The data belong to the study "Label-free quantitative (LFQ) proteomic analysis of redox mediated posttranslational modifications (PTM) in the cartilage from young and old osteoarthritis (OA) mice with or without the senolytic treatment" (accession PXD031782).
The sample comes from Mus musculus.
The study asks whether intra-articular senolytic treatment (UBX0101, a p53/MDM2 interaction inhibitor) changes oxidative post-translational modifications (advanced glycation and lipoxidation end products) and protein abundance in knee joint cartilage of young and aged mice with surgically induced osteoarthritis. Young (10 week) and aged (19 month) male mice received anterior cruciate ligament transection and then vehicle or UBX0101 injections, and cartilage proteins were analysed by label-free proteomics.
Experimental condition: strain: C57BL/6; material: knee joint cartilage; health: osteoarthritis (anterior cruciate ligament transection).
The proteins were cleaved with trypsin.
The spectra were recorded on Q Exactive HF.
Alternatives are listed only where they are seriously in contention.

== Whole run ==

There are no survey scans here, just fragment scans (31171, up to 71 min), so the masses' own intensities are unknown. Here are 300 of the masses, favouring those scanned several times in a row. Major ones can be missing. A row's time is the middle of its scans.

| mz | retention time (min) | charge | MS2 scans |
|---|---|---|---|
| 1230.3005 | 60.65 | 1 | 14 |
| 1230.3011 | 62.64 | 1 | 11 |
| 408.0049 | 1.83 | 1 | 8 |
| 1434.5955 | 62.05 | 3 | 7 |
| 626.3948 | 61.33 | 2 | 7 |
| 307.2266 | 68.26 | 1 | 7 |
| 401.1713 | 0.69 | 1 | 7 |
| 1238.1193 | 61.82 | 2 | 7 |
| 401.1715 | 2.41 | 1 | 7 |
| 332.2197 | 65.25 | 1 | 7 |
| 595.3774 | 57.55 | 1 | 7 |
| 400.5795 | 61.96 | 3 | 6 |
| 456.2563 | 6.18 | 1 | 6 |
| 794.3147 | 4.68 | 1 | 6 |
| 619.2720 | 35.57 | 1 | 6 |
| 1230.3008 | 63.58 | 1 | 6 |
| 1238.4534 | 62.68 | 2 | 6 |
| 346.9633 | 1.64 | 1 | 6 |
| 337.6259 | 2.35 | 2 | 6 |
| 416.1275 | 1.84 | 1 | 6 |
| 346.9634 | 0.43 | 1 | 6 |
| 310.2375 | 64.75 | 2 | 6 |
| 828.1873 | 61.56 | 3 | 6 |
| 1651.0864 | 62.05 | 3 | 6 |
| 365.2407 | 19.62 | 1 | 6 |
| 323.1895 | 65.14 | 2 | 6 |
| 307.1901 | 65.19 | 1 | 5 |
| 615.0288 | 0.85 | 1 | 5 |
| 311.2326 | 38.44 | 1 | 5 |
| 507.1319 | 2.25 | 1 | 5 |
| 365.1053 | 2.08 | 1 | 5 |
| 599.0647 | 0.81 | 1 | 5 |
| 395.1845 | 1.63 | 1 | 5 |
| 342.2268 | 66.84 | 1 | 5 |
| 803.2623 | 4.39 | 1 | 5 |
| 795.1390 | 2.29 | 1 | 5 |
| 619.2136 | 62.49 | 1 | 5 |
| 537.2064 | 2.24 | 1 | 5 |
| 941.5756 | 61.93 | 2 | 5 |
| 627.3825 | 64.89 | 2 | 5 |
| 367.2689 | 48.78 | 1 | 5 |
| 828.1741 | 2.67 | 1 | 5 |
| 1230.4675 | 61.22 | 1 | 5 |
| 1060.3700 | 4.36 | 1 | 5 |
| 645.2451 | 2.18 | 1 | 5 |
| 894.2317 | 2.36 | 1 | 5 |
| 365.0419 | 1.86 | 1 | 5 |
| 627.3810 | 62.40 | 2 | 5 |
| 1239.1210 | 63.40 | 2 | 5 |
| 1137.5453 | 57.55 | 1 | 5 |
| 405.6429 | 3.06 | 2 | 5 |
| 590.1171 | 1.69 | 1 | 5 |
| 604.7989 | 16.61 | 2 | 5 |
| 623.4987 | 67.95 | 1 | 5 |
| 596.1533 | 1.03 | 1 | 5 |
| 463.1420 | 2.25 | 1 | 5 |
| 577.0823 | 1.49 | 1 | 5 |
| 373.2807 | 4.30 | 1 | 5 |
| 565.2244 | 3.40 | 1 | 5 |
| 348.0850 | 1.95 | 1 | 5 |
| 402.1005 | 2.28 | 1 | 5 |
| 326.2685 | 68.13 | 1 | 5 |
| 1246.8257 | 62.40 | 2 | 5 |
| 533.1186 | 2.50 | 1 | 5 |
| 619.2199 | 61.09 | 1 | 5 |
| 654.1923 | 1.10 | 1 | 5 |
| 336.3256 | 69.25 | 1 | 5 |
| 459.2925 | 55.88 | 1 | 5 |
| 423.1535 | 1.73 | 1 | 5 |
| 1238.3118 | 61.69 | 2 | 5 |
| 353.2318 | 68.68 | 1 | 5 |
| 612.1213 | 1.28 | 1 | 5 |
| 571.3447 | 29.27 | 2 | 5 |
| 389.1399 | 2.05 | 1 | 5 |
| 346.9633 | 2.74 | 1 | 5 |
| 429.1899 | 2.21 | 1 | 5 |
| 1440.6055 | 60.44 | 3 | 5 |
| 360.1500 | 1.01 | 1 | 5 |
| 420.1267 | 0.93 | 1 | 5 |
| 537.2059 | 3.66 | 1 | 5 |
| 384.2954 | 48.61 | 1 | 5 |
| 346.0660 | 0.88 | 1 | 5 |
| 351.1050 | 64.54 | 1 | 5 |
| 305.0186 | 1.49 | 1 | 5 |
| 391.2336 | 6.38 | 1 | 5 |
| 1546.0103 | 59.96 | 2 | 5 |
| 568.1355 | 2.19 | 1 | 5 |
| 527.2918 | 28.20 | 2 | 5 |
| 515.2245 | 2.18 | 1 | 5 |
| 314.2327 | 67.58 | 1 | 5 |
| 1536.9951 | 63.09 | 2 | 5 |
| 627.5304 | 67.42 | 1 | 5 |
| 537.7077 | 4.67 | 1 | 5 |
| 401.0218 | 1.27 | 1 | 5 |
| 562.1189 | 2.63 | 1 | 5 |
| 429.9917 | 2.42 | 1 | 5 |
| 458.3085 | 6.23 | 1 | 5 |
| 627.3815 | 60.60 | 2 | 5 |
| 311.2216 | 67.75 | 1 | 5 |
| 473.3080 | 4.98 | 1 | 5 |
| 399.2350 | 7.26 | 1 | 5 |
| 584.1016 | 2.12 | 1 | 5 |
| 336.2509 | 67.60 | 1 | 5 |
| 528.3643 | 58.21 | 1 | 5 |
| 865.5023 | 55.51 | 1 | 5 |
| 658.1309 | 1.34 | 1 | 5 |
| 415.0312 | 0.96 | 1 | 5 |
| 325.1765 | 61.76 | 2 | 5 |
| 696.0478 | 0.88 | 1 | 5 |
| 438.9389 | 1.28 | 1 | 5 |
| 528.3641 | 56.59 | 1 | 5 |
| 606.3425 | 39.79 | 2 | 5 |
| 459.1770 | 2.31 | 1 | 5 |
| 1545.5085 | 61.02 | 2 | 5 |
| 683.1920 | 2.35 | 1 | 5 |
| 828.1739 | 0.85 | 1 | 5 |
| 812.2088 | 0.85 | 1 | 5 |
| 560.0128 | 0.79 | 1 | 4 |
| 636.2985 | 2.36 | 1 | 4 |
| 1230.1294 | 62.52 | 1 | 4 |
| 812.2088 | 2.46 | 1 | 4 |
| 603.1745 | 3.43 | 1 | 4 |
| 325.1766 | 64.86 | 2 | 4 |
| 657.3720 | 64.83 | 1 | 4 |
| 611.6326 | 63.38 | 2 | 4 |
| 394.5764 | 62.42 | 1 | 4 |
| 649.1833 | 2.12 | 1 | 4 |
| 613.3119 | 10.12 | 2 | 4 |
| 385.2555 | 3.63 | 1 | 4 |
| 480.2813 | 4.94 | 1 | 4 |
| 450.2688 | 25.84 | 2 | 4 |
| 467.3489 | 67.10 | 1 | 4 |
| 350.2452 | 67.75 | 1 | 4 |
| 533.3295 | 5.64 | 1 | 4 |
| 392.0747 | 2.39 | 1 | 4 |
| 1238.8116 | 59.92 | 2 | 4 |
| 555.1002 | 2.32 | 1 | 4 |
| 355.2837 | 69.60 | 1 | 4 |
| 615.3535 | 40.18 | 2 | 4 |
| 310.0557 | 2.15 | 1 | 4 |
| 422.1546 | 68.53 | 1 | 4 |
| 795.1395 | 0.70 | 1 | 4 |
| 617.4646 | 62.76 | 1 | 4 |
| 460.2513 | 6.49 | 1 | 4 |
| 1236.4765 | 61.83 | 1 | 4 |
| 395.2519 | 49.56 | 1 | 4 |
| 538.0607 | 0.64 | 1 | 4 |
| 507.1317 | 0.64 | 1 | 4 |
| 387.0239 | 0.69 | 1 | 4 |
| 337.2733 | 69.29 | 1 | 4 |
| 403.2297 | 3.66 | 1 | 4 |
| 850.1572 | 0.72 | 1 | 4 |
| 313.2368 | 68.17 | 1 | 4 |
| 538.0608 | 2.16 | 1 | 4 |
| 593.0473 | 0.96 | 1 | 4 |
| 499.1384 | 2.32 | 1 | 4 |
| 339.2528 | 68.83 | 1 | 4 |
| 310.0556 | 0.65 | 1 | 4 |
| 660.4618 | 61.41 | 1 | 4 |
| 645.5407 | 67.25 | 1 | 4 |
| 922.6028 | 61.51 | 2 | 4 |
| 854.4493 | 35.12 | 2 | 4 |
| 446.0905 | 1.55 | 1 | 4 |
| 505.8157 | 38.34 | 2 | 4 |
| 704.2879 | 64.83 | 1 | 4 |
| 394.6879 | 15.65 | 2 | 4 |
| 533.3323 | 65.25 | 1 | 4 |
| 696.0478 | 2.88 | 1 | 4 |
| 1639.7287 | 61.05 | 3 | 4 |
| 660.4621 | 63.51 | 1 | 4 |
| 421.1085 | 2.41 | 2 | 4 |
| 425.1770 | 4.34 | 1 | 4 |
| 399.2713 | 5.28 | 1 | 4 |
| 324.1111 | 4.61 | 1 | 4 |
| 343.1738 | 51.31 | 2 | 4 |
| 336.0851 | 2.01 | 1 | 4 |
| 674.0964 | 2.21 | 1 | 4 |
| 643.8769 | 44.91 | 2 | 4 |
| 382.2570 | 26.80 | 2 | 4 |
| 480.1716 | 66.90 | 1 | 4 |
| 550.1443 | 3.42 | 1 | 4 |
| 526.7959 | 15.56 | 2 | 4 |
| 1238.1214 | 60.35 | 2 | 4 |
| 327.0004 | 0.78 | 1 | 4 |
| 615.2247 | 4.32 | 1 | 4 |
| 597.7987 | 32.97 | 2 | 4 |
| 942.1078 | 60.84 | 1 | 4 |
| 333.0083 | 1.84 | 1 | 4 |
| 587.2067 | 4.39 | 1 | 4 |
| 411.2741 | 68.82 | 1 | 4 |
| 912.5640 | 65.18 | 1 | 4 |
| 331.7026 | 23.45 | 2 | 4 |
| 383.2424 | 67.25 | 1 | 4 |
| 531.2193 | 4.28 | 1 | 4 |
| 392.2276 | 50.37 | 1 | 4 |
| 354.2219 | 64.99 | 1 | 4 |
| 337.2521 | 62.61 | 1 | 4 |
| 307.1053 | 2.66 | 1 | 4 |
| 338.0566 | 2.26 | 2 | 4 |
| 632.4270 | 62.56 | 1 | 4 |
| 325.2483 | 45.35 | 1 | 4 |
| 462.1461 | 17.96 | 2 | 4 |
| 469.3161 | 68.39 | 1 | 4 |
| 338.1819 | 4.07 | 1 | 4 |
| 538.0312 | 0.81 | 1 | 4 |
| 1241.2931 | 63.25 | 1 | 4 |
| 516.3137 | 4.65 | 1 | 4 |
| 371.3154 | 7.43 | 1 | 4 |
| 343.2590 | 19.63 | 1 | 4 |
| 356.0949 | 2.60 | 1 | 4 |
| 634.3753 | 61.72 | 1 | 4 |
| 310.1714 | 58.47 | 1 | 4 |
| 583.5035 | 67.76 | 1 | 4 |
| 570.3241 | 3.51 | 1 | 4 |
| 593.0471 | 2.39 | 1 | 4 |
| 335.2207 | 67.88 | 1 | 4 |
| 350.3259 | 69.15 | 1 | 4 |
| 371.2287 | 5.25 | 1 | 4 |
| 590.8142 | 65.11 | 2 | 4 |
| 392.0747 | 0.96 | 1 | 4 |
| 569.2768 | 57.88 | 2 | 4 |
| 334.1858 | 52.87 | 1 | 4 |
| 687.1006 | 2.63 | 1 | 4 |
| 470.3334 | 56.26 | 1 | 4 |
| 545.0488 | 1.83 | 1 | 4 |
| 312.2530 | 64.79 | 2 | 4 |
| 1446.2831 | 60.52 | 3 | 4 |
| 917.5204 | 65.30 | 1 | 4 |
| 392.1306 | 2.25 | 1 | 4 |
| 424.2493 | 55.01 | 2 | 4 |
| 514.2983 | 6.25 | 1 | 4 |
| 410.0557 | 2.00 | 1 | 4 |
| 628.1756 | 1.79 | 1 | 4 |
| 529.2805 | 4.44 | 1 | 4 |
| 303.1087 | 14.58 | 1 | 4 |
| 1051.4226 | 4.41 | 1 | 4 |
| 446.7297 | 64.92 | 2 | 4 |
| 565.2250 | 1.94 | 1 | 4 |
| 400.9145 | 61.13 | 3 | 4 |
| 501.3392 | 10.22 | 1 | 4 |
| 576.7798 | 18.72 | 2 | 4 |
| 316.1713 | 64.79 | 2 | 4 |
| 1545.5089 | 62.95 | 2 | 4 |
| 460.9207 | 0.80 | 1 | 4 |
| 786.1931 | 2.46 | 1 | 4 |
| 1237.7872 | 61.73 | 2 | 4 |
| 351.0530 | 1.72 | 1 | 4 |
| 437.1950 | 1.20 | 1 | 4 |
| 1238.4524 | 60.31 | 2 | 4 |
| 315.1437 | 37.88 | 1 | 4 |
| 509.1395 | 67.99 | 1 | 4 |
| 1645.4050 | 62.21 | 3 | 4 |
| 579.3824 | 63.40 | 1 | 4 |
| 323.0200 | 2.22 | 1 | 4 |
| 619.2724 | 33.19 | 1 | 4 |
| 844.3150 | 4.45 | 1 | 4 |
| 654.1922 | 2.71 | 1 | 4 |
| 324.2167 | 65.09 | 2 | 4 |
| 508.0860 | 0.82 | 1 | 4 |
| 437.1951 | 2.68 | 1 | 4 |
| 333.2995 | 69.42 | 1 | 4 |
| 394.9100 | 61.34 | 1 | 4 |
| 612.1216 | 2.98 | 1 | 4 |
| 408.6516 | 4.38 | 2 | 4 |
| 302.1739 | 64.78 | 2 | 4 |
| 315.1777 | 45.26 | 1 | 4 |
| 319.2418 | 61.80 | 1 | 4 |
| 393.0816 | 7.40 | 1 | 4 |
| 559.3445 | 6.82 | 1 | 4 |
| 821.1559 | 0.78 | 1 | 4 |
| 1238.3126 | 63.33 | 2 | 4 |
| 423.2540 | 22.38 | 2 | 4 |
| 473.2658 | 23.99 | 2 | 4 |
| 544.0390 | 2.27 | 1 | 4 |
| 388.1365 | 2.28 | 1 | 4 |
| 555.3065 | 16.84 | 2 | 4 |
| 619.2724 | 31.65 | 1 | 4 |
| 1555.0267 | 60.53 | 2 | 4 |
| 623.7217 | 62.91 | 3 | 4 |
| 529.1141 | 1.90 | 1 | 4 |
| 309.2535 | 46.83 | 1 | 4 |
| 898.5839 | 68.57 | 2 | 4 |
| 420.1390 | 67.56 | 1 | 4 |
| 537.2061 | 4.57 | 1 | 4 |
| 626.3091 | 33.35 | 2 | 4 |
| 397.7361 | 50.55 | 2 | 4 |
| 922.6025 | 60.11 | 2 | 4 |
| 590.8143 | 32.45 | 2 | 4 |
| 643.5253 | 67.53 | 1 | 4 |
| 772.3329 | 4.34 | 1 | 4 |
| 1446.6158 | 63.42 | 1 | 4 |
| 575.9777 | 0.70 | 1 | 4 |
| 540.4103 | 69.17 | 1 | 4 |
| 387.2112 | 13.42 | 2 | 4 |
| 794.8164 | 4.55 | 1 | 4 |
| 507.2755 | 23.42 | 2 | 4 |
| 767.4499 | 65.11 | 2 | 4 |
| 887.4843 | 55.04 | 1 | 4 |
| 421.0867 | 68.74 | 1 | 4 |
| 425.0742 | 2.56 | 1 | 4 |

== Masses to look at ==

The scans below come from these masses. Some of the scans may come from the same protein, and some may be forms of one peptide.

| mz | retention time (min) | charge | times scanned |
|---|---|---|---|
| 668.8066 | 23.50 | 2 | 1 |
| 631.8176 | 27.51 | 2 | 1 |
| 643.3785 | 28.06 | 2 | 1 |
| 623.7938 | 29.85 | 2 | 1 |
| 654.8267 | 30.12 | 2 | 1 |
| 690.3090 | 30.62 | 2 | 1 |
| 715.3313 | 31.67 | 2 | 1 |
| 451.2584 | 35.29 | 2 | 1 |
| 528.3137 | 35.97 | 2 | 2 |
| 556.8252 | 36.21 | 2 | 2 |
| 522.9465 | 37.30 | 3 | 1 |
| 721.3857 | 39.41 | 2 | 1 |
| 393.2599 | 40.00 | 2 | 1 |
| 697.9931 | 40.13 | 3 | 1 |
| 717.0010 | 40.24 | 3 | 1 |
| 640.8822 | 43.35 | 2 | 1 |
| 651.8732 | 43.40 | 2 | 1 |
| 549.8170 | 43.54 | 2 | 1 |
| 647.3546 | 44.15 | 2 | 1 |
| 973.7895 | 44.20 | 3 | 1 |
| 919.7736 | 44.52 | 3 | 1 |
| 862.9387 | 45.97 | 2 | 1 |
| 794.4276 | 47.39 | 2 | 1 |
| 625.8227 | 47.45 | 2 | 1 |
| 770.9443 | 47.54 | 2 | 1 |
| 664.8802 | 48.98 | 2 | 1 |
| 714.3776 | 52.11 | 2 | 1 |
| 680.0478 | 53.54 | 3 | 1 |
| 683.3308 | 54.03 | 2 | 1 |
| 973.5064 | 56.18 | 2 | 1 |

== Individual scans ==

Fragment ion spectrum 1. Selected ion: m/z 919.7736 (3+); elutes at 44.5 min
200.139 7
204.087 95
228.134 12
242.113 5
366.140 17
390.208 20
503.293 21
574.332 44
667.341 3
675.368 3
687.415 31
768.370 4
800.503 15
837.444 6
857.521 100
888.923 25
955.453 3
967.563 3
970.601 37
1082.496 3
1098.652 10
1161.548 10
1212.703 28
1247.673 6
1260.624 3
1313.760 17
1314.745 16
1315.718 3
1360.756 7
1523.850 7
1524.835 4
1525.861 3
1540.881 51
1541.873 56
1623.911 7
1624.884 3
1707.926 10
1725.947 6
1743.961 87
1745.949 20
Best match: N(HexNAc2Hex5)LTNQLGLLAINTR
Confidence: fairly high
Annotation: {"390.208": "y3+", "503.293": "y4+", "574.332": "y5+", "687.415": "y6+", "800.503": "y7+", "857.521": "y8+", "970.601": "y9+", "1098.652": "y10+", "1212.703": "y11+", "1313.760": "y12+", "228.134": "b2+", "967.563": "b9+", "667.341": "b6-NH3+", "837.444": "b8-NH3+", "200.139": "a2+", "204.087": "HexNAc", "366.140": "HexHexNAc", "1540.881": "Y0+", "1743.961": "Y1+", "1541.873": "Y0+ iso1"}

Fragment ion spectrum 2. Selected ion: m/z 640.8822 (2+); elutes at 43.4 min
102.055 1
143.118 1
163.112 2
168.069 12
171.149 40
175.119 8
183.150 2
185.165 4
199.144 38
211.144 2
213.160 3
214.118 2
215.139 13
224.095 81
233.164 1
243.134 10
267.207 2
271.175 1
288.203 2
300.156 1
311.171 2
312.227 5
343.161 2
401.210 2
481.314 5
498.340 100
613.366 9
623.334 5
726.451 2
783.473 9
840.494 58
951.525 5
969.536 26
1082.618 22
Best match: VVLEGGIDPILR
Confidence: high
Annotation: {"175.119": "y1+", "288.203": "y2+", "498.340": "y4+", "613.366": "y5+", "726.451": "y6+", "783.473": "y7+", "840.494": "y8+", "969.536": "y9+", "1082.618": "y10+", "199.144": "b2+", "312.227": "b3+", "271.175": "y2-NH3+", "481.314": "y4-NH3+", "951.525": "y9-H2O+", "171.149": "a2+", "183.150": "internal PI-CO", "185.165": "internal VL-CO", "211.144": "internal PI", "213.160": "internal VL", "215.139": "internal LE-CO", "243.134": "internal LE", "300.156": "internal LEG", "343.161": "internal GGID", "102.055": "E immonium"}

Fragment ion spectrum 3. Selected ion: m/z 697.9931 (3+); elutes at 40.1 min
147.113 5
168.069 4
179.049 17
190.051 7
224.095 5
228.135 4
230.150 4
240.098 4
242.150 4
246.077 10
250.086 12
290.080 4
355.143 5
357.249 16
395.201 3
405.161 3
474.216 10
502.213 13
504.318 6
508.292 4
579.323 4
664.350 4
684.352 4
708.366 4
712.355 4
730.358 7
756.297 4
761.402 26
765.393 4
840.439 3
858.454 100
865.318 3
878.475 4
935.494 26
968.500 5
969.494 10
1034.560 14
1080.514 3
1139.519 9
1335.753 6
Best match: LNC(cam)ETSC(cam)LQQPPC(cam)FPLK
Confidence: high
Annotation: {"147.113": "y1+", "357.249": "y3+", "504.318": "y4+", "664.350": "y5+", "761.402": "y6+", "858.454": "y7+", "228.135": "b2+", "865.318": "b7+", "969.494": "y8-NH3+", "242.150": "internal LQ", "290.080": "internal C(cam)E", "355.143": "internal PPC(cam)", "405.161": "internal PC(cam)F", "502.213": "internal PPC(cam)F"}

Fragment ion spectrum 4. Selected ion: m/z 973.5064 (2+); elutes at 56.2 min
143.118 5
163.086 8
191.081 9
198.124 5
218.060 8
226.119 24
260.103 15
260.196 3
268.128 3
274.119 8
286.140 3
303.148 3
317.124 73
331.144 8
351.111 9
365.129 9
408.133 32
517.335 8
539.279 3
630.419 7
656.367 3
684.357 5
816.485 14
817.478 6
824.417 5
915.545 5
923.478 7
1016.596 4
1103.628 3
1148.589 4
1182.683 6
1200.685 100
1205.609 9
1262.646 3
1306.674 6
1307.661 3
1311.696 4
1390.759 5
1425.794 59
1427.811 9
Best match: (carb)-FC(cam)GLPQPSTVGELGTVLK
Confidence: fairly high
Annotation: {"260.196": "y2+", "517.335": "y5+", "630.419": "y6+", "816.485": "y8+", "915.545": "y9+", "1016.596": "y10+", "1103.628": "y11+", "1200.685": "y12+", "1425.794": "y14+", "191.081": "b1+", "351.111": "b2+", "408.133": "b3+", "1182.683": "y12-H2O+", "656.367": "y13-NH3++", "163.086": "a1+", "198.124": "internal PQ-CO", "218.060": "internal C(cam)G", "226.119": "internal PQ", "268.128": "internal PST-H2O", "286.140": "internal PST", "331.144": "internal C(cam)GL"}

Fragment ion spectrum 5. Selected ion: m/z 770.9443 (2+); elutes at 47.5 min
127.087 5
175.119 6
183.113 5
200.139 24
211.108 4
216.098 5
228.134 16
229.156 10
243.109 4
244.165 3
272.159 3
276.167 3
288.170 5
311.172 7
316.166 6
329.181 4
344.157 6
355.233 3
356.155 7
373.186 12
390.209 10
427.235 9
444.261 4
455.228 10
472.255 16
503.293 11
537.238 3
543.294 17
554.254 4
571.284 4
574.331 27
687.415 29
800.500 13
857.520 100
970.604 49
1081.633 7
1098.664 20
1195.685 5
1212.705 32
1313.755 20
Best match: NLTNQLGLLAINTR
Confidence: high
Annotation: {"175.119": "y1+", "276.167": "y2+", "390.209": "y3+", "503.293": "y4+", "574.331": "y5+", "687.415": "y6+", "800.500": "y7+", "857.520": "y8+", "970.604": "y9+", "1098.664": "y10+", "1212.705": "y11+", "1313.755": "y12+", "228.134": "b2+", "329.181": "b3+", "571.284": "b5+", "373.186": "y3-NH3+", "1081.633": "y10-NH3+", "1195.685": "y11-NH3+", "211.108": "b2-NH3+", "311.172": "b3-H2O+", "554.254": "b5-NH3+", "200.139": "a2+", "216.098": "internal TN", "243.109": "internal NQ", "344.157": "internal TNQ", "355.233": "internal GLLA"}

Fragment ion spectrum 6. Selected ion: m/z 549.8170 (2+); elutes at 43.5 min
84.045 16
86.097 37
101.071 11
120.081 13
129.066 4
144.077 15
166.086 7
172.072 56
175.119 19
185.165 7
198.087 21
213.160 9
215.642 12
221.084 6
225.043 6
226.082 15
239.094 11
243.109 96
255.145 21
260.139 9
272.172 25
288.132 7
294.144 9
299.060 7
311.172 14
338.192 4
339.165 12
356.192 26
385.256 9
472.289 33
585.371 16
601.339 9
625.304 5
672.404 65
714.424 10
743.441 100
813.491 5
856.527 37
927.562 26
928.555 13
Best match: (carb)-QALASISLPR
Confidence: fairly high
Annotation: {"175.119": "y1+", "272.172": "y2+", "385.256": "y3+", "472.289": "y4+", "585.371": "y5+", "672.404": "y6+", "743.441": "y7+", "856.527": "y8+", "927.562": "y9+", "172.072": "b1+", "243.109": "b2+", "356.192": "b3+", "255.145": "y2-NH3+", "226.082": "b2-NH3+", "339.165": "b3-NH3+", "144.077": "a1+", "84.045": "Q-NH3 immonium", "86.097": "L/I immonium", "101.071": "Q immonium"}

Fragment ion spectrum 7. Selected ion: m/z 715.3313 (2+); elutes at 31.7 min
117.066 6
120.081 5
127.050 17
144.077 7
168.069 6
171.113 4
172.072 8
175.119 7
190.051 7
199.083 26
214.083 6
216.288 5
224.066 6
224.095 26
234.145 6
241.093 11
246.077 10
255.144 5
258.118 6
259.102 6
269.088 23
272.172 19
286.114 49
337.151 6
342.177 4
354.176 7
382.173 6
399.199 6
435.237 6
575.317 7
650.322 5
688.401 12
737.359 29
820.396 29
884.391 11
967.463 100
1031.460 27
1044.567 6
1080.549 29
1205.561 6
Best match: (cam)-NNIFM(ox)SNTYPR
Confidence: medium
Annotation: {"175.119": "y1+", "272.172": "y2+", "435.237": "y3+", "650.322": "y5+", "737.359": "y6+", "884.391": "y7+", "1031.460": "y8+", "172.072": "b1+", "286.114": "b2+", "399.199": "b3+", "255.144": "y2-NH3+", "820.396": "y7-CH4SO+", "967.463": "y8-CH4SO+", "1080.549": "y9-CH4SO+", "269.088": "b2-NH3+", "382.173": "b3-NH3+", "144.077": "a1+", "258.118": "a2+", "120.081": "F immonium"}

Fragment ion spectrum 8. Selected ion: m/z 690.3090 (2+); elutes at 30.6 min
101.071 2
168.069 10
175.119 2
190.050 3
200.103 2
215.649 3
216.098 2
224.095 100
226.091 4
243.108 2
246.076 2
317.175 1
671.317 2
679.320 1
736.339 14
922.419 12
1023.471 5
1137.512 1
Best match: (carb)-AQNTWGC(cam)GSSLR
Confidence: fairly high
Annotation: {"175.119": "y1+", "679.320": "y6+", "736.339": "y7+", "922.419": "y8+", "1023.471": "y9+", "1137.512": "y10+", "243.108": "b2+", "101.071": "Q immonium"}

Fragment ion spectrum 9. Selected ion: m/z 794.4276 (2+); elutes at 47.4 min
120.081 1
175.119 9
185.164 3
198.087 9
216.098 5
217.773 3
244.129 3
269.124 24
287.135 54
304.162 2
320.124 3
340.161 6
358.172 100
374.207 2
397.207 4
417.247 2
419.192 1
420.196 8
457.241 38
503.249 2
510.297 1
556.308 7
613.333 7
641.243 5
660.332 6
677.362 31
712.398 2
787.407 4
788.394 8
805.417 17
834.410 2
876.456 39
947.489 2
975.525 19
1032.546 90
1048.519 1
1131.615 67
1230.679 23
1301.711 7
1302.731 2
Best match: (carb)-ATAAVVGVAQPYLER
Confidence: fairly high
Annotation: {"175.119": "y1+", "304.162": "y2+", "417.247": "y3+", "677.362": "y5+", "805.417": "y6+", "876.456": "y7+", "975.525": "y8+", "1032.546": "y9+", "1131.615": "y10+", "1230.679": "y11+", "1301.711": "y12+", "216.098": "b2+", "287.135": "b3+", "358.172": "b4+", "457.241": "b5+", "556.308": "b6+", "613.333": "b7+", "712.398": "b8+", "660.332": "y5-NH3+", "787.407": "y6-H2O+", "788.394": "y6-NH3+", "198.087": "b2-H2O+", "269.124": "b3-H2O+", "340.161": "b4-H2O+", "244.129": "internal TAA", "374.207": "internal PYL", "503.249": "internal PYLE"}

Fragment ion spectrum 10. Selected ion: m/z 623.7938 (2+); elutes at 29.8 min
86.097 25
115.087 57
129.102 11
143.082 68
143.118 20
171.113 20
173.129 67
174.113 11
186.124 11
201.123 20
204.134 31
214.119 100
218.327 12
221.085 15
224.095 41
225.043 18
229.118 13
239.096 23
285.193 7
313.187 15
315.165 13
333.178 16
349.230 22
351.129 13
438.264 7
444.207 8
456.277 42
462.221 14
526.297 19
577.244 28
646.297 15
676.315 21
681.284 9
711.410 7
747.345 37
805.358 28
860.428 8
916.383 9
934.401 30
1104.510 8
Best match: (carb)-VAVEEVDEEGK
Confidence: fairly high
Annotation: {"204.134": "y2+", "333.178": "y3+", "462.221": "y4+", "577.244": "y5+", "676.315": "y6+", "805.358": "y7+", "934.401": "y8+", "1104.510": "y10+", "143.082": "b1+", "214.119": "b2+", "313.187": "b3+", "129.102": "y1-H2O+", "315.165": "y3-H2O+", "444.207": "y4-H2O+", "916.383": "y8-H2O+", "115.087": "a1+", "186.124": "a2+", "285.193": "a3+", "143.118": "internal AV-CO", "171.113": "internal AV", "201.123": "internal VE-CO", "229.118": "internal VE"}

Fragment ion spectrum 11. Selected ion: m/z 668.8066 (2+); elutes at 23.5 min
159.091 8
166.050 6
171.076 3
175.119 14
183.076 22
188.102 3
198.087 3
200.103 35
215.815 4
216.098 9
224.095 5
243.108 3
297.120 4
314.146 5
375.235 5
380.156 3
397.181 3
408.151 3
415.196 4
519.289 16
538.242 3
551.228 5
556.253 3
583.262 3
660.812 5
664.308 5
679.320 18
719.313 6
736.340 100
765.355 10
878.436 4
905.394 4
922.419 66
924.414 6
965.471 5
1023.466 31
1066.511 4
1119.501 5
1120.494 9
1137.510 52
Compared with scan 8, this peptide measures about 43.00 Da lighter. The peaks in common include scan 8's y1+, y6+, y7+, y8+, y9+ and y10+. Moved by the same mass: that scan's b2+ to 200.103.
Best match: AQNTWGC(cam)GSSLR
Confidence: high
Annotation: {"175.119": "y1+", "375.235": "y3+", "519.289": "y5+", "679.320": "y6+", "736.340": "y7+", "922.419": "y8+", "1023.466": "y9+", "1137.510": "y10+", "200.103": "b2+", "314.146": "b3+", "415.196": "b4+", "719.313": "y7-NH3+", "905.394": "y8-NH3+", "1119.501": "y10-H2O+", "183.076": "b2-NH3+", "297.120": "b3-NH3+", "397.181": "b4-H2O+", "583.262": "b5-H2O+", "188.102": "internal NT-CO", "198.087": "internal NT-H2O", "216.098": "internal NT", "243.108": "internal QN", "159.091": "W immonium"}

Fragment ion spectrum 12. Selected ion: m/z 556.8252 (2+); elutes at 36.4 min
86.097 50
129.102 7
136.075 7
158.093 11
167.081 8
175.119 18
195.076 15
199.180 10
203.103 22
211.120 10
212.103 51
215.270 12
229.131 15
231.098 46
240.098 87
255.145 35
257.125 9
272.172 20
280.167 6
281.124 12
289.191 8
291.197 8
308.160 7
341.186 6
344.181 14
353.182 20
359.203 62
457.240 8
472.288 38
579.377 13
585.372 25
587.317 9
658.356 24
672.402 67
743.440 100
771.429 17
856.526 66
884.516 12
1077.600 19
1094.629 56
Best match: (cam)-QALASISLPR
Confidence: very low
Annotation: {"175.119": "y1+", "272.172": "y2+", "472.288": "y4+", "585.372": "y5+", "672.402": "y6+", "743.440": "y7+", "856.526": "y8+", "257.125": "b2+", "255.145": "y2-NH3+", "240.098": "b2-NH3+", "353.182": "b3-NH3+", "158.093": "a1+", "229.131": "a2+", "86.097": "L/I immonium"}

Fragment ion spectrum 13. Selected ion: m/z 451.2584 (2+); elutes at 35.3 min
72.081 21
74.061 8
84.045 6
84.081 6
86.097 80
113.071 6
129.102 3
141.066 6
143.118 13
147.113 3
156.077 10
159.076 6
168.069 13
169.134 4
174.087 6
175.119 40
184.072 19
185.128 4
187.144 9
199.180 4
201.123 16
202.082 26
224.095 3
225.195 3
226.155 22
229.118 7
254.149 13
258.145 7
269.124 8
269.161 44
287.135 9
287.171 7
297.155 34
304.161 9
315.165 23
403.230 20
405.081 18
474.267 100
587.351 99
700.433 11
Best match: (carb)-GTLLAVER
Confidence: fairly high
Annotation: {"175.119": "y1+", "304.161": "y2+", "403.230": "y3+", "474.267": "y4+", "587.351": "y5+", "700.433": "y6+", "202.082": "b2+", "315.165": "b3+", "287.135": "y2-NH3+", "184.072": "b2-H2O+", "297.155": "b3-H2O+", "174.087": "a2+", "287.171": "a3+", "185.128": "internal LA", "201.123": "internal VE-CO", "229.118": "internal VE", "72.081": "V immonium", "74.061": "T immonium", "84.045": "E-H2O immonium", "86.097": "L/I immonium"}

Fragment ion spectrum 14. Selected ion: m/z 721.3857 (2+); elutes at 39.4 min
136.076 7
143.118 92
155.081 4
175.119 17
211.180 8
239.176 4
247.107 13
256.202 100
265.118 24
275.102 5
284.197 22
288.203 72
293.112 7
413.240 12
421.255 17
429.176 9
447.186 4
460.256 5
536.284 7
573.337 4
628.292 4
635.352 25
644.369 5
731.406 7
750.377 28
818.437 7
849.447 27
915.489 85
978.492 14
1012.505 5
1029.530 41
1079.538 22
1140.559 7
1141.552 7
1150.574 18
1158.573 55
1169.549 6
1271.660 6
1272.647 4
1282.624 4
Best match: (cam)-LLENPSSALGDIR
Confidence: medium
Annotation: {"175.119": "y1+", "288.203": "y2+", "460.256": "y4+", "573.337": "y5+", "644.369": "y6+", "731.406": "y7+", "818.437": "y8+", "915.489": "y9+", "1029.530": "y10+", "1158.573": "y11+", "1271.660": "y12+", "284.197": "b2+", "413.240": "b3+", "1012.505": "y10-NH3+", "1140.559": "y11-H2O+", "1141.552": "y11-NH3+", "143.118": "a1+", "256.202": "a2+"}

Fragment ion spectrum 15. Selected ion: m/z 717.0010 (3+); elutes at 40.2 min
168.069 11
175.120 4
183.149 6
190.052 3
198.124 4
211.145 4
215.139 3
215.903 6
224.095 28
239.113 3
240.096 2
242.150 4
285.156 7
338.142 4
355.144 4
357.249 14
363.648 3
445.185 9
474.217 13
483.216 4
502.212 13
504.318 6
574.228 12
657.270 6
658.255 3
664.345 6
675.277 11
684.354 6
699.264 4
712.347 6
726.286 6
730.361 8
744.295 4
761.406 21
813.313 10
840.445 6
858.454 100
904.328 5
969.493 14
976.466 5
Against scan 3, the neutral mass is about 57.02 Da heavier. Shared peaks include scan 3's y3+, y4+, y5+, y6+ and y7+. Shifted by that mass: that scan's b2+ to 285.156 (b3+ here).
Best match: GLNC(cam)ETSC(cam)LQQPPC(cam)FPLK
Confidence: high
Annotation: {"357.249": "y3+", "504.318": "y4+", "664.345": "y5+", "761.406": "y6+", "858.454": "y7+", "285.156": "b3+", "445.185": "b4+", "574.228": "b5+", "675.277": "b6+", "969.493": "y8-NH3+", "657.270": "b6-H2O+", "658.255": "b6-NH3+", "744.295": "b7-H2O+", "904.328": "b8-H2O+", "183.149": "internal PL-CO", "211.145": "internal PL", "242.150": "internal LQ", "355.144": "internal PPC(cam)", "502.212": "internal PPC(cam)F", "712.347": "internal PPC(cam)FPL"}

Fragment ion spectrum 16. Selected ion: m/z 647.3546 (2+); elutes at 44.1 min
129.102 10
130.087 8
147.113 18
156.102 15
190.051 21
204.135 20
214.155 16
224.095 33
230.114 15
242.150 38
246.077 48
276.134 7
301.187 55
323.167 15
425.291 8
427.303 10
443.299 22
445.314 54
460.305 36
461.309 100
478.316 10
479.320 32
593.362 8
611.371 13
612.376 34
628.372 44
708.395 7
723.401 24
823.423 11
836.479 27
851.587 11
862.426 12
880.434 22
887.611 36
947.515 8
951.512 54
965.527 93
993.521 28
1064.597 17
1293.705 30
Best match: no reliable match

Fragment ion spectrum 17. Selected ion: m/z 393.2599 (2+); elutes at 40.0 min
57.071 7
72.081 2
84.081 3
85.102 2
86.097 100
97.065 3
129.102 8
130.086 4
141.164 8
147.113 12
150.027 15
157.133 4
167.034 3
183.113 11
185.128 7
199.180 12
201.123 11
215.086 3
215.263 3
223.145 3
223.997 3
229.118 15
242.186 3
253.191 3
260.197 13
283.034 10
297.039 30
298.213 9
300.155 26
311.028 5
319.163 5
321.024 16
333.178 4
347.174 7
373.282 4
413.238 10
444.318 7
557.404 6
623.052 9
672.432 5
Best match: LDLALIK
Confidence: high
Annotation: {"147.113": "y1+", "260.197": "y2+", "373.282": "y3+", "444.318": "y4+", "557.404": "y5+", "672.432": "y6+", "229.118": "b2+", "413.238": "b4+", "129.102": "y1-H2O+", "130.086": "y1-NH3+", "242.186": "y2-H2O+", "201.123": "a2+", "157.133": "internal LA-CO", "185.128": "internal LA", "298.213": "internal LAL", "300.155": "internal DLA", "84.081": "K-NH3 immonium", "86.097": "L/I immonium"}

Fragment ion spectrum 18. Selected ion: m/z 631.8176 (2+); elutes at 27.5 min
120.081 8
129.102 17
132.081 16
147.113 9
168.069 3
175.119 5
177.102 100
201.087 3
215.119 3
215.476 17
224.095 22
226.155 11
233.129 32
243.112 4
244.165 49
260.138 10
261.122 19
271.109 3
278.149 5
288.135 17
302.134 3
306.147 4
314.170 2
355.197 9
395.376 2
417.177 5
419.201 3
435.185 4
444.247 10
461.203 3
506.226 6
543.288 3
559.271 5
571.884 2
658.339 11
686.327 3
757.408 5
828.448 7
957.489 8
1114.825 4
Best match: (cam)-FTEAVVDAEPK
Confidence: medium
Annotation: {"147.113": "y1+", "244.165": "y2+", "444.247": "y4+", "559.271": "y5+", "658.339": "y6+", "757.408": "y7+", "828.448": "y8+", "957.489": "y9+", "306.147": "b2+", "435.185": "b3+", "506.226": "b4+", "129.102": "y1-H2O+", "226.155": "y2-H2O+", "355.197": "y3-H2O+", "288.135": "b2-H2O+", "417.177": "b3-H2O+", "177.102": "a1+", "278.149": "a2+", "201.087": "internal EA", "302.134": "internal TEA", "314.170": "internal VVD", "120.081": "F immonium"}

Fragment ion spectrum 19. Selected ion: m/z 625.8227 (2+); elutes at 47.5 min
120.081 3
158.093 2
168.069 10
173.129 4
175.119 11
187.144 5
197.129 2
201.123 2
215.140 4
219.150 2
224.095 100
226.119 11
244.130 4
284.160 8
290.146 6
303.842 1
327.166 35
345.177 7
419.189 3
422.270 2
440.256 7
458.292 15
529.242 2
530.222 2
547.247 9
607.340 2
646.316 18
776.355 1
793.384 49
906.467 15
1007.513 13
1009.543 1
Best match: (carb)-SITLFVQEDR
Confidence: fairly high
Annotation: {"175.119": "y1+", "290.146": "y2+", "419.189": "y3+", "547.247": "y4+", "646.316": "y5+", "793.384": "y6+", "906.467": "y7+", "1007.513": "y8+", "244.130": "b2+", "345.177": "b3+", "158.093": "y1-NH3+", "529.242": "y4-H2O+", "530.222": "y4-NH3+", "776.355": "y6-NH3+", "226.119": "b2-H2O+", "327.166": "b3-H2O+", "187.144": "internal IT-CO", "197.129": "internal IT-H2O", "215.140": "internal IT", "120.081": "F immonium"}

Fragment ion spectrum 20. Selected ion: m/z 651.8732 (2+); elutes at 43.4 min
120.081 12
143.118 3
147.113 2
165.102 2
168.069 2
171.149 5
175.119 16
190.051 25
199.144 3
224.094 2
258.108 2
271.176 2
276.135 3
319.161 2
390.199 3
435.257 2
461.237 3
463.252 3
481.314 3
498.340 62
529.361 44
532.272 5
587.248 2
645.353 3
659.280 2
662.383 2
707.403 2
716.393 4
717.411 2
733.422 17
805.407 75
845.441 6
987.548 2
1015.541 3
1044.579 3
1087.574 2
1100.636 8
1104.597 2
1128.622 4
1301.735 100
Best match: VVLEGGIDPILR, carrying a sodium ion in place of a proton (+21.982 Da) at an undetermined site
Confidence: very low
Annotation: {"175.119": "y1+", "498.340": "y4+", "1104.597": "y10+", "199.144": "b2+", "463.252": "b4+", "805.407": "b8+", "1015.541": "b10+", "1128.622": "b11+", "271.176": "y2-NH3+", "481.314": "y4-NH3+", "1087.574": "y10-NH3+", "171.149": "a2+", "435.257": "a4+", "987.548": "a10+", "1100.636": "a11+"}

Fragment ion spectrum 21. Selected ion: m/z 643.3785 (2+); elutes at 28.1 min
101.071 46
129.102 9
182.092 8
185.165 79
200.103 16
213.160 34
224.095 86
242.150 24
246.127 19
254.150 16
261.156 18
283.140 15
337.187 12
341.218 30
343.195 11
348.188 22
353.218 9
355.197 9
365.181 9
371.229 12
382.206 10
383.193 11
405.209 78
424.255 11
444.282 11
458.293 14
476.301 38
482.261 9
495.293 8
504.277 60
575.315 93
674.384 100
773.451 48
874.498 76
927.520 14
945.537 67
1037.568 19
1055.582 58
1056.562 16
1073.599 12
Best match: VLQATVVAVGSGGK
Confidence: high
Annotation: {"261.156": "y3+", "348.188": "y4+", "405.209": "y5+", "504.277": "y6+", "575.315": "y7+", "674.384": "y8+", "773.451": "y9+", "874.498": "y10+", "945.537": "y11+", "1073.599": "y12+", "213.160": "b2+", "341.218": "b3+", "129.102": "y1-H2O+", "927.520": "y11-H2O+", "1055.582": "y12-H2O+", "1056.562": "y12-NH3+", "495.293": "b5-H2O+", "185.165": "a2+", "200.103": "internal QA", "242.150": "internal LQ", "371.229": "internal ATVV", "101.071": "Q immonium"}

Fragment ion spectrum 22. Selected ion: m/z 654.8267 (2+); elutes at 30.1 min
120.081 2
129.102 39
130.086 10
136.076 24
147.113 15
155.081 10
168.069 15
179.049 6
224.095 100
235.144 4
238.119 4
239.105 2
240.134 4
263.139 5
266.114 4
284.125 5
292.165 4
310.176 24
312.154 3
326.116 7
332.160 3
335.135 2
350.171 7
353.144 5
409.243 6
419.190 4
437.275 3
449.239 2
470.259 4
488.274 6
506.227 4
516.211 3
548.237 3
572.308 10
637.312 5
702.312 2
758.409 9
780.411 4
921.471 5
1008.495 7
Best match: (carb)-KESYSVYVYK
Confidence: fairly high
Annotation: {"147.113": "y1+", "310.176": "y2+", "409.243": "y3+", "572.308": "y4+", "758.409": "y6+", "921.471": "y7+", "1008.495": "y8+", "129.102": "y1-H2O+", "130.086": "y1-NH3+", "292.165": "y2-H2O+", "284.125": "b2-NH3+", "332.160": "internal YSV-H2O", "350.171": "internal YSV", "449.239": "internal SVYV", "136.076": "Y immonium"}

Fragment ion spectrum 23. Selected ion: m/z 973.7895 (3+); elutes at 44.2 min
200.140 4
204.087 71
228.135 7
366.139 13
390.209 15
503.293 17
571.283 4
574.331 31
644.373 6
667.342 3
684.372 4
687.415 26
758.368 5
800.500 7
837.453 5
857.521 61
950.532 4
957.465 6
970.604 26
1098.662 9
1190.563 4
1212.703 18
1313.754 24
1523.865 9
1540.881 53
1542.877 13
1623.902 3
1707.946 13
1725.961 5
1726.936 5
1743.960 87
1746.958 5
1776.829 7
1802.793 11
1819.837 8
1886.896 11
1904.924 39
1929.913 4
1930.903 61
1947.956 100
Best match: N(HexNAc2Hex6)LTNQLGLLAINTR
Confidence: fairly high
Annotation: {"390.209": "y3+", "503.293": "y4+", "574.331": "y5+", "687.415": "y6+", "800.500": "y7+", "857.521": "y8+", "970.604": "y9+", "1098.662": "y10+", "1212.703": "y11+", "1313.754": "y12+", "228.135": "b2+", "571.283": "b5+", "684.372": "b6+", "667.342": "b6-NH3+", "837.453": "b8-NH3+", "950.532": "b9-NH3+", "200.140": "a2+", "204.087": "HexNAc", "366.139": "HexHexNAc", "1540.881": "Y0+", "1743.960": "Y1+"}

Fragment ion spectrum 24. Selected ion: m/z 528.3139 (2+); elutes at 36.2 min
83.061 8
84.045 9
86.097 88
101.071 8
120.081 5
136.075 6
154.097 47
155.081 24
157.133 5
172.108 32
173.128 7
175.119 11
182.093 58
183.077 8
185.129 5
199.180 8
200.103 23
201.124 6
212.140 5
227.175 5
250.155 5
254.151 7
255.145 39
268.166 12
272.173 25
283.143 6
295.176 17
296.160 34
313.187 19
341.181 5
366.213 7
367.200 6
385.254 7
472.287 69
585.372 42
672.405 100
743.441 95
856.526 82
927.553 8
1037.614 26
Against scan 6, the neutral mass is about 43.01 Da lighter. Shared peaks include that scan's y1+, y2+, y3+, y4+, y5+, y6+, y7+ and y8+. Shifted by that mass: that scan's b2+ to 200.103, b3+ to 313.187.
Best match: QALASISLPR
Confidence: high
Annotation: {"175.119": "y1+", "272.173": "y2+", "385.254": "y3+", "472.287": "y4+", "585.372": "y5+", "672.405": "y6+", "743.441": "y7+", "856.526": "y8+", "200.103": "b2+", "313.187": "b3+", "255.145": "y2-NH3+", "182.093": "b2-H2O+", "183.077": "b2-NH3+", "295.176": "b3-H2O+", "296.160": "b3-NH3+", "366.213": "b4-H2O+", "367.200": "b4-NH3+", "101.071": "a1+", "172.108": "a2+", "157.133": "internal AL-CO", "173.128": "internal SI-CO", "185.129": "internal AL", "201.124": "internal SI", "84.045": "Q-NH3 immonium", "86.097": "L/I immonium"}

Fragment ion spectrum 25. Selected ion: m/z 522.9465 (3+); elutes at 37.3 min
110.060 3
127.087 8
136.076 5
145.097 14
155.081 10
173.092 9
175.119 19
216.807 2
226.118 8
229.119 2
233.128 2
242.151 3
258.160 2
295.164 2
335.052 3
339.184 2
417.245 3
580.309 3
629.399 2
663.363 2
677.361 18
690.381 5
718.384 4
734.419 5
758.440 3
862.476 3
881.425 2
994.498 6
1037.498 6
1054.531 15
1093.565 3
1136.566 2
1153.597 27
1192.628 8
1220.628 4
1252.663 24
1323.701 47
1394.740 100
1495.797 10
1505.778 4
Best match: unknown

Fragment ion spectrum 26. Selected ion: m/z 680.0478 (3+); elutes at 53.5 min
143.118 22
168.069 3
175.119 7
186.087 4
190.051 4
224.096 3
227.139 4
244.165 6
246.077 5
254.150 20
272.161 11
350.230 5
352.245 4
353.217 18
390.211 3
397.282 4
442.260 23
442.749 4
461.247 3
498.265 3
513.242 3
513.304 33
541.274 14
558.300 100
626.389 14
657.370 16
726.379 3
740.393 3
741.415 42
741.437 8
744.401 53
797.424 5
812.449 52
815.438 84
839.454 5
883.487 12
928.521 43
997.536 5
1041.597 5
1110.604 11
Best match: (cam)-ITVAALDAANLLASVPASQR
Confidence: medium
Annotation: {"175.119": "y1+", "390.211": "y3+", "461.247": "y4+", "558.300": "y5+", "657.370": "y6+", "744.401": "y7+", "815.438": "y8+", "928.521": "y9+", "1041.597": "y10+", "272.161": "b2+", "442.260": "b4+", "513.304": "b5+", "626.389": "b6+", "741.415": "b7+", "812.449": "b8+", "883.487": "b9+", "997.536": "b10+", "1110.604": "b11+", "541.274": "y5-NH3+", "797.424": "y8-H2O+", "254.150": "b2-H2O+", "353.217": "b3-H2O+", "143.118": "a1+", "244.165": "a2+", "186.087": "internal AN"}

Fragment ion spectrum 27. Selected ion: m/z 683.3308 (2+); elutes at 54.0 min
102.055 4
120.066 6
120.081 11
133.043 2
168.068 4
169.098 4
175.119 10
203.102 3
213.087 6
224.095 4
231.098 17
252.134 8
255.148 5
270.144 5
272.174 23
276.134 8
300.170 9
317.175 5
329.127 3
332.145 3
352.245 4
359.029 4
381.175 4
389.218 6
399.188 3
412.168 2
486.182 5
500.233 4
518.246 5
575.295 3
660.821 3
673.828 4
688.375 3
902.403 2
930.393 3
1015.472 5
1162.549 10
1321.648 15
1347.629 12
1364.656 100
Best match: WIFQLC(cam)PATET
Confidence: high
Annotation: {"120.066": "y1+", "518.246": "y5+", "300.170": "b2+", "575.295": "b4+", "688.375": "b5+", "102.055": "y1-H2O+", "231.098": "y2-H2O+", "332.145": "y3-H2O+", "500.233": "y5-H2O+", "902.403": "y8-NH3+", "1162.549": "y10-NH3+", "272.174": "a2+", "252.134": "internal PAT-H2O", "270.144": "internal PAT", "329.127": "internal C(cam)PA", "389.218": "internal IFQ", "399.188": "internal PATE", "120.081": "F immonium", "133.043": "C(cam) immonium"}

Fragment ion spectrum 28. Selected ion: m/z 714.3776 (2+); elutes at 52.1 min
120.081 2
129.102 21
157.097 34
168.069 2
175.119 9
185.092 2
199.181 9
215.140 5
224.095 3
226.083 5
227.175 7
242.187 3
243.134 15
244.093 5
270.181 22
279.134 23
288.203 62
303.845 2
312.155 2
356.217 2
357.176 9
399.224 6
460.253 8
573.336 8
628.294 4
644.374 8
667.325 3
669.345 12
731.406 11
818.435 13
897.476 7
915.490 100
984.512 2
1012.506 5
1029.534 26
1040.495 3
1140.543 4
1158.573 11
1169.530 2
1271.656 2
Best match: (carb)-LLENPSSALGDIR
Confidence: fairly high
Annotation: {"175.119": "y1+", "288.203": "y2+", "460.253": "y4+", "573.336": "y5+", "644.374": "y6+", "731.406": "y7+", "818.435": "y8+", "915.490": "y9+", "1029.534": "y10+", "1158.573": "y11+", "1271.656": "y12+", "157.097": "b1+", "270.181": "b2+", "399.224": "b3+", "1140.543": "b11+", "897.476": "y9-H2O+", "1012.506": "y10-NH3+", "129.102": "a1+", "242.187": "a2+", "185.092": "internal PS", "215.140": "internal LE-CO", "226.083": "internal EN-H2O", "243.134": "internal LE", "244.093": "internal EN", "357.176": "internal LEN"}

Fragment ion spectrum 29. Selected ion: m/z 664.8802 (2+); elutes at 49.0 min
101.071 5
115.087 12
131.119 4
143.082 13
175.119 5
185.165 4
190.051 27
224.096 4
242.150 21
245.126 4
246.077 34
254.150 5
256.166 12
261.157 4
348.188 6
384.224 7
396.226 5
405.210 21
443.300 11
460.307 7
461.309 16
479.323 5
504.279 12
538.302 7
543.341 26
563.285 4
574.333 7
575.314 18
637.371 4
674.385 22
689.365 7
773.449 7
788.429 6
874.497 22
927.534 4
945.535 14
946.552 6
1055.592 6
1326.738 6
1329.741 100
Compared with scan 21, the neutral mass is about 43.00 Da heavier. The peaks in common include scan 21's y4+, y5+, y6+, y7+, y8+, y9+, y10+ and y11+. Shifted by that mass: that scan's b2+ to 256.166, b3+ to 384.224.
Best match: (carb)-VLQATVVAVGSGGK
Confidence: fairly high
Annotation: {"261.157": "y3+", "348.188": "y4+", "405.210": "y5+", "504.279": "y6+", "575.314": "y7+", "674.385": "y8+", "773.449": "y9+", "874.497": "y10+", "945.535": "y11+", "143.082": "b1+", "256.166": "b2+", "384.224": "b3+", "927.534": "y11-H2O+", "1055.592": "y12-H2O+", "538.302": "b5-H2O+", "637.371": "b6-H2O+", "115.087": "a1+", "101.071": "Q immonium"}

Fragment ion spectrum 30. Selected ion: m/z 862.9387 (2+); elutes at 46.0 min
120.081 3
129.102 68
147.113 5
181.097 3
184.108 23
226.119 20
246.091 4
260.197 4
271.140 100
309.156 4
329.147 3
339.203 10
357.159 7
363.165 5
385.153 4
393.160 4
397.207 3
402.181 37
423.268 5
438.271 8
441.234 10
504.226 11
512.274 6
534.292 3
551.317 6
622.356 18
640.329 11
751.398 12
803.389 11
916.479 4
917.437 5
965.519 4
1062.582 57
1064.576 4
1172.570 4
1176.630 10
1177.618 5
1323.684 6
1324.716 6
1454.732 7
Best match: (cam)-VNMFNPTLEAQYIK
Confidence: medium
Annotation: {"147.113": "y1+", "260.197": "y2+", "551.317": "y4+", "622.356": "y5+", "751.398": "y6+", "1062.582": "y9+", "1176.630": "y10+", "1323.684": "y11+", "1454.732": "y12+", "271.140": "b2+", "402.181": "b3+", "534.292": "y4-NH3+", "385.153": "b3-NH3+", "129.102": "a1+", "246.091": "internal NM", "329.147": "internal EAQ", "363.165": "internal AQY", "393.160": "internal NMF", "441.234": "internal PTLE", "512.274": "internal PTLEA", "640.329": "internal PTLEAQ", "120.081": "F immonium"}

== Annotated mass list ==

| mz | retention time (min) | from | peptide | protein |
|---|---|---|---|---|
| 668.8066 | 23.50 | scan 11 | AQNTWGC(cam)GSSLR | Lmna |
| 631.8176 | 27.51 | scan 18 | (cam)-FTEAVVDAEPK (uncertain) | Abi3bp, if the peptide is right |
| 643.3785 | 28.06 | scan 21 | VLQATVVAVGSGGK | Hspe1 |
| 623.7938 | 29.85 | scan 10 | (carb)-VAVEEVDEEGK | Lmna |
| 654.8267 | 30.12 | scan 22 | (carb)-KESYSVYVYK | H2bc4 (or a close relative) |
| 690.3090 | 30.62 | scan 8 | (carb)-AQNTWGC(cam)GSSLR | Lmna |
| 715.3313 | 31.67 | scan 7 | (cam)-NNIFM(ox)SNTYPR (uncertain) | Mpo, if the peptide is right |
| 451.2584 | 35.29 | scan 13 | (carb)-GTLLAVER | Thbs1 |
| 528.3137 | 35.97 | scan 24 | QALASISLPR | Mpo |
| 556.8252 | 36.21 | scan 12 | (cam)-QALASISLPR (only a guess) | Mpo, if the peptide is right |
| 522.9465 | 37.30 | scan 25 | unlabelled | - |
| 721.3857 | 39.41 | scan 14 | (cam)-LLENPSSALGDIR (uncertain) | Cilp2, if the peptide is right |
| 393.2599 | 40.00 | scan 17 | LDLALIK | Htra4 |
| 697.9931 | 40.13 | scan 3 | LNC(cam)ETSC(cam)LQQPPC(cam)FPLK | Mpo |
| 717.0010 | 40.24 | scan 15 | GLNC(cam)ETSC(cam)LQQPPC(cam)FPLK | Mpo |
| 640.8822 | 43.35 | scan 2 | VVLEGGIDPILR | Mpo |
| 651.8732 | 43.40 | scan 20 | VVLEGGIDPILR + a sodium ion in place of a proton (+21.982 Da) (site open) (only a guess) | Mpo, if the peptide is right |
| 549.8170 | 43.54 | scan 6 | (carb)-QALASISLPR | Mpo |
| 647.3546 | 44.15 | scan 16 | unlabelled | - |
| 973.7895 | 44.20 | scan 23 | N(HexNAc2Hex6)LTNQLGLLAINTR | Mpo |
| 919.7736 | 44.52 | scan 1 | N(HexNAc2Hex5)LTNQLGLLAINTR | Mpo |
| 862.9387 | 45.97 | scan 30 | (cam)-VNMFNPTLEAQYIK (uncertain) | Mfge8, if the peptide is right |
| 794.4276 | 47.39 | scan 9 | (carb)-ATAAVVGVAQPYLER | Cilp2 |
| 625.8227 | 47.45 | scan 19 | (carb)-SITLFVQEDR | Thbs1 |
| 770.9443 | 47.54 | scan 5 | NLTNQLGLLAINTR | Mpo |
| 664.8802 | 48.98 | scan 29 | (carb)-VLQATVVAVGSGGK | Hspe1 |
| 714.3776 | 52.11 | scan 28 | (carb)-LLENPSSALGDIR | Cilp2 |
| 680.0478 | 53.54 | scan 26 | (cam)-ITVAALDAANLLASVPASQR (uncertain) | Cspg4, if the peptide is right |
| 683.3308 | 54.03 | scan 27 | WIFQLC(cam)PATET | Abi3bp |
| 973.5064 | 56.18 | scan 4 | (carb)-FC(cam)GLPQPSTVGELGTVLK | Mpo |

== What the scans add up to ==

- Scans 1, 2, 3, 4, 5, 6, 15, 23 and 24: 6 peptides of Myeloperoxidase (Mpo, P11247). These scans cover residues 252-269, 329-342, 511-522, 579-596 and 666-675 of its 718 residues. Scans 7, 12 and 20 may belong here too.
- Scans 8, 10 and 11: 2 peptides of Prelamin-A/C (Lmna, P48678). These scans cover residues 440-450 and 516-527 of its 665 residues.
- Scans 9 and 28: 2 peptides of Cartilage intermediate layer protein 2 (Cilp2, D3Z7H8). These scans cover residues 833-847 and 1123-1135 of its 1162 residues. Scan 14 may belong here too.
- Scans 13 and 19: 2 peptides of Thrombospondin-1 (Thbs1, P35441). These scans cover residues 102-109 and 155-164 of its 1170 residues.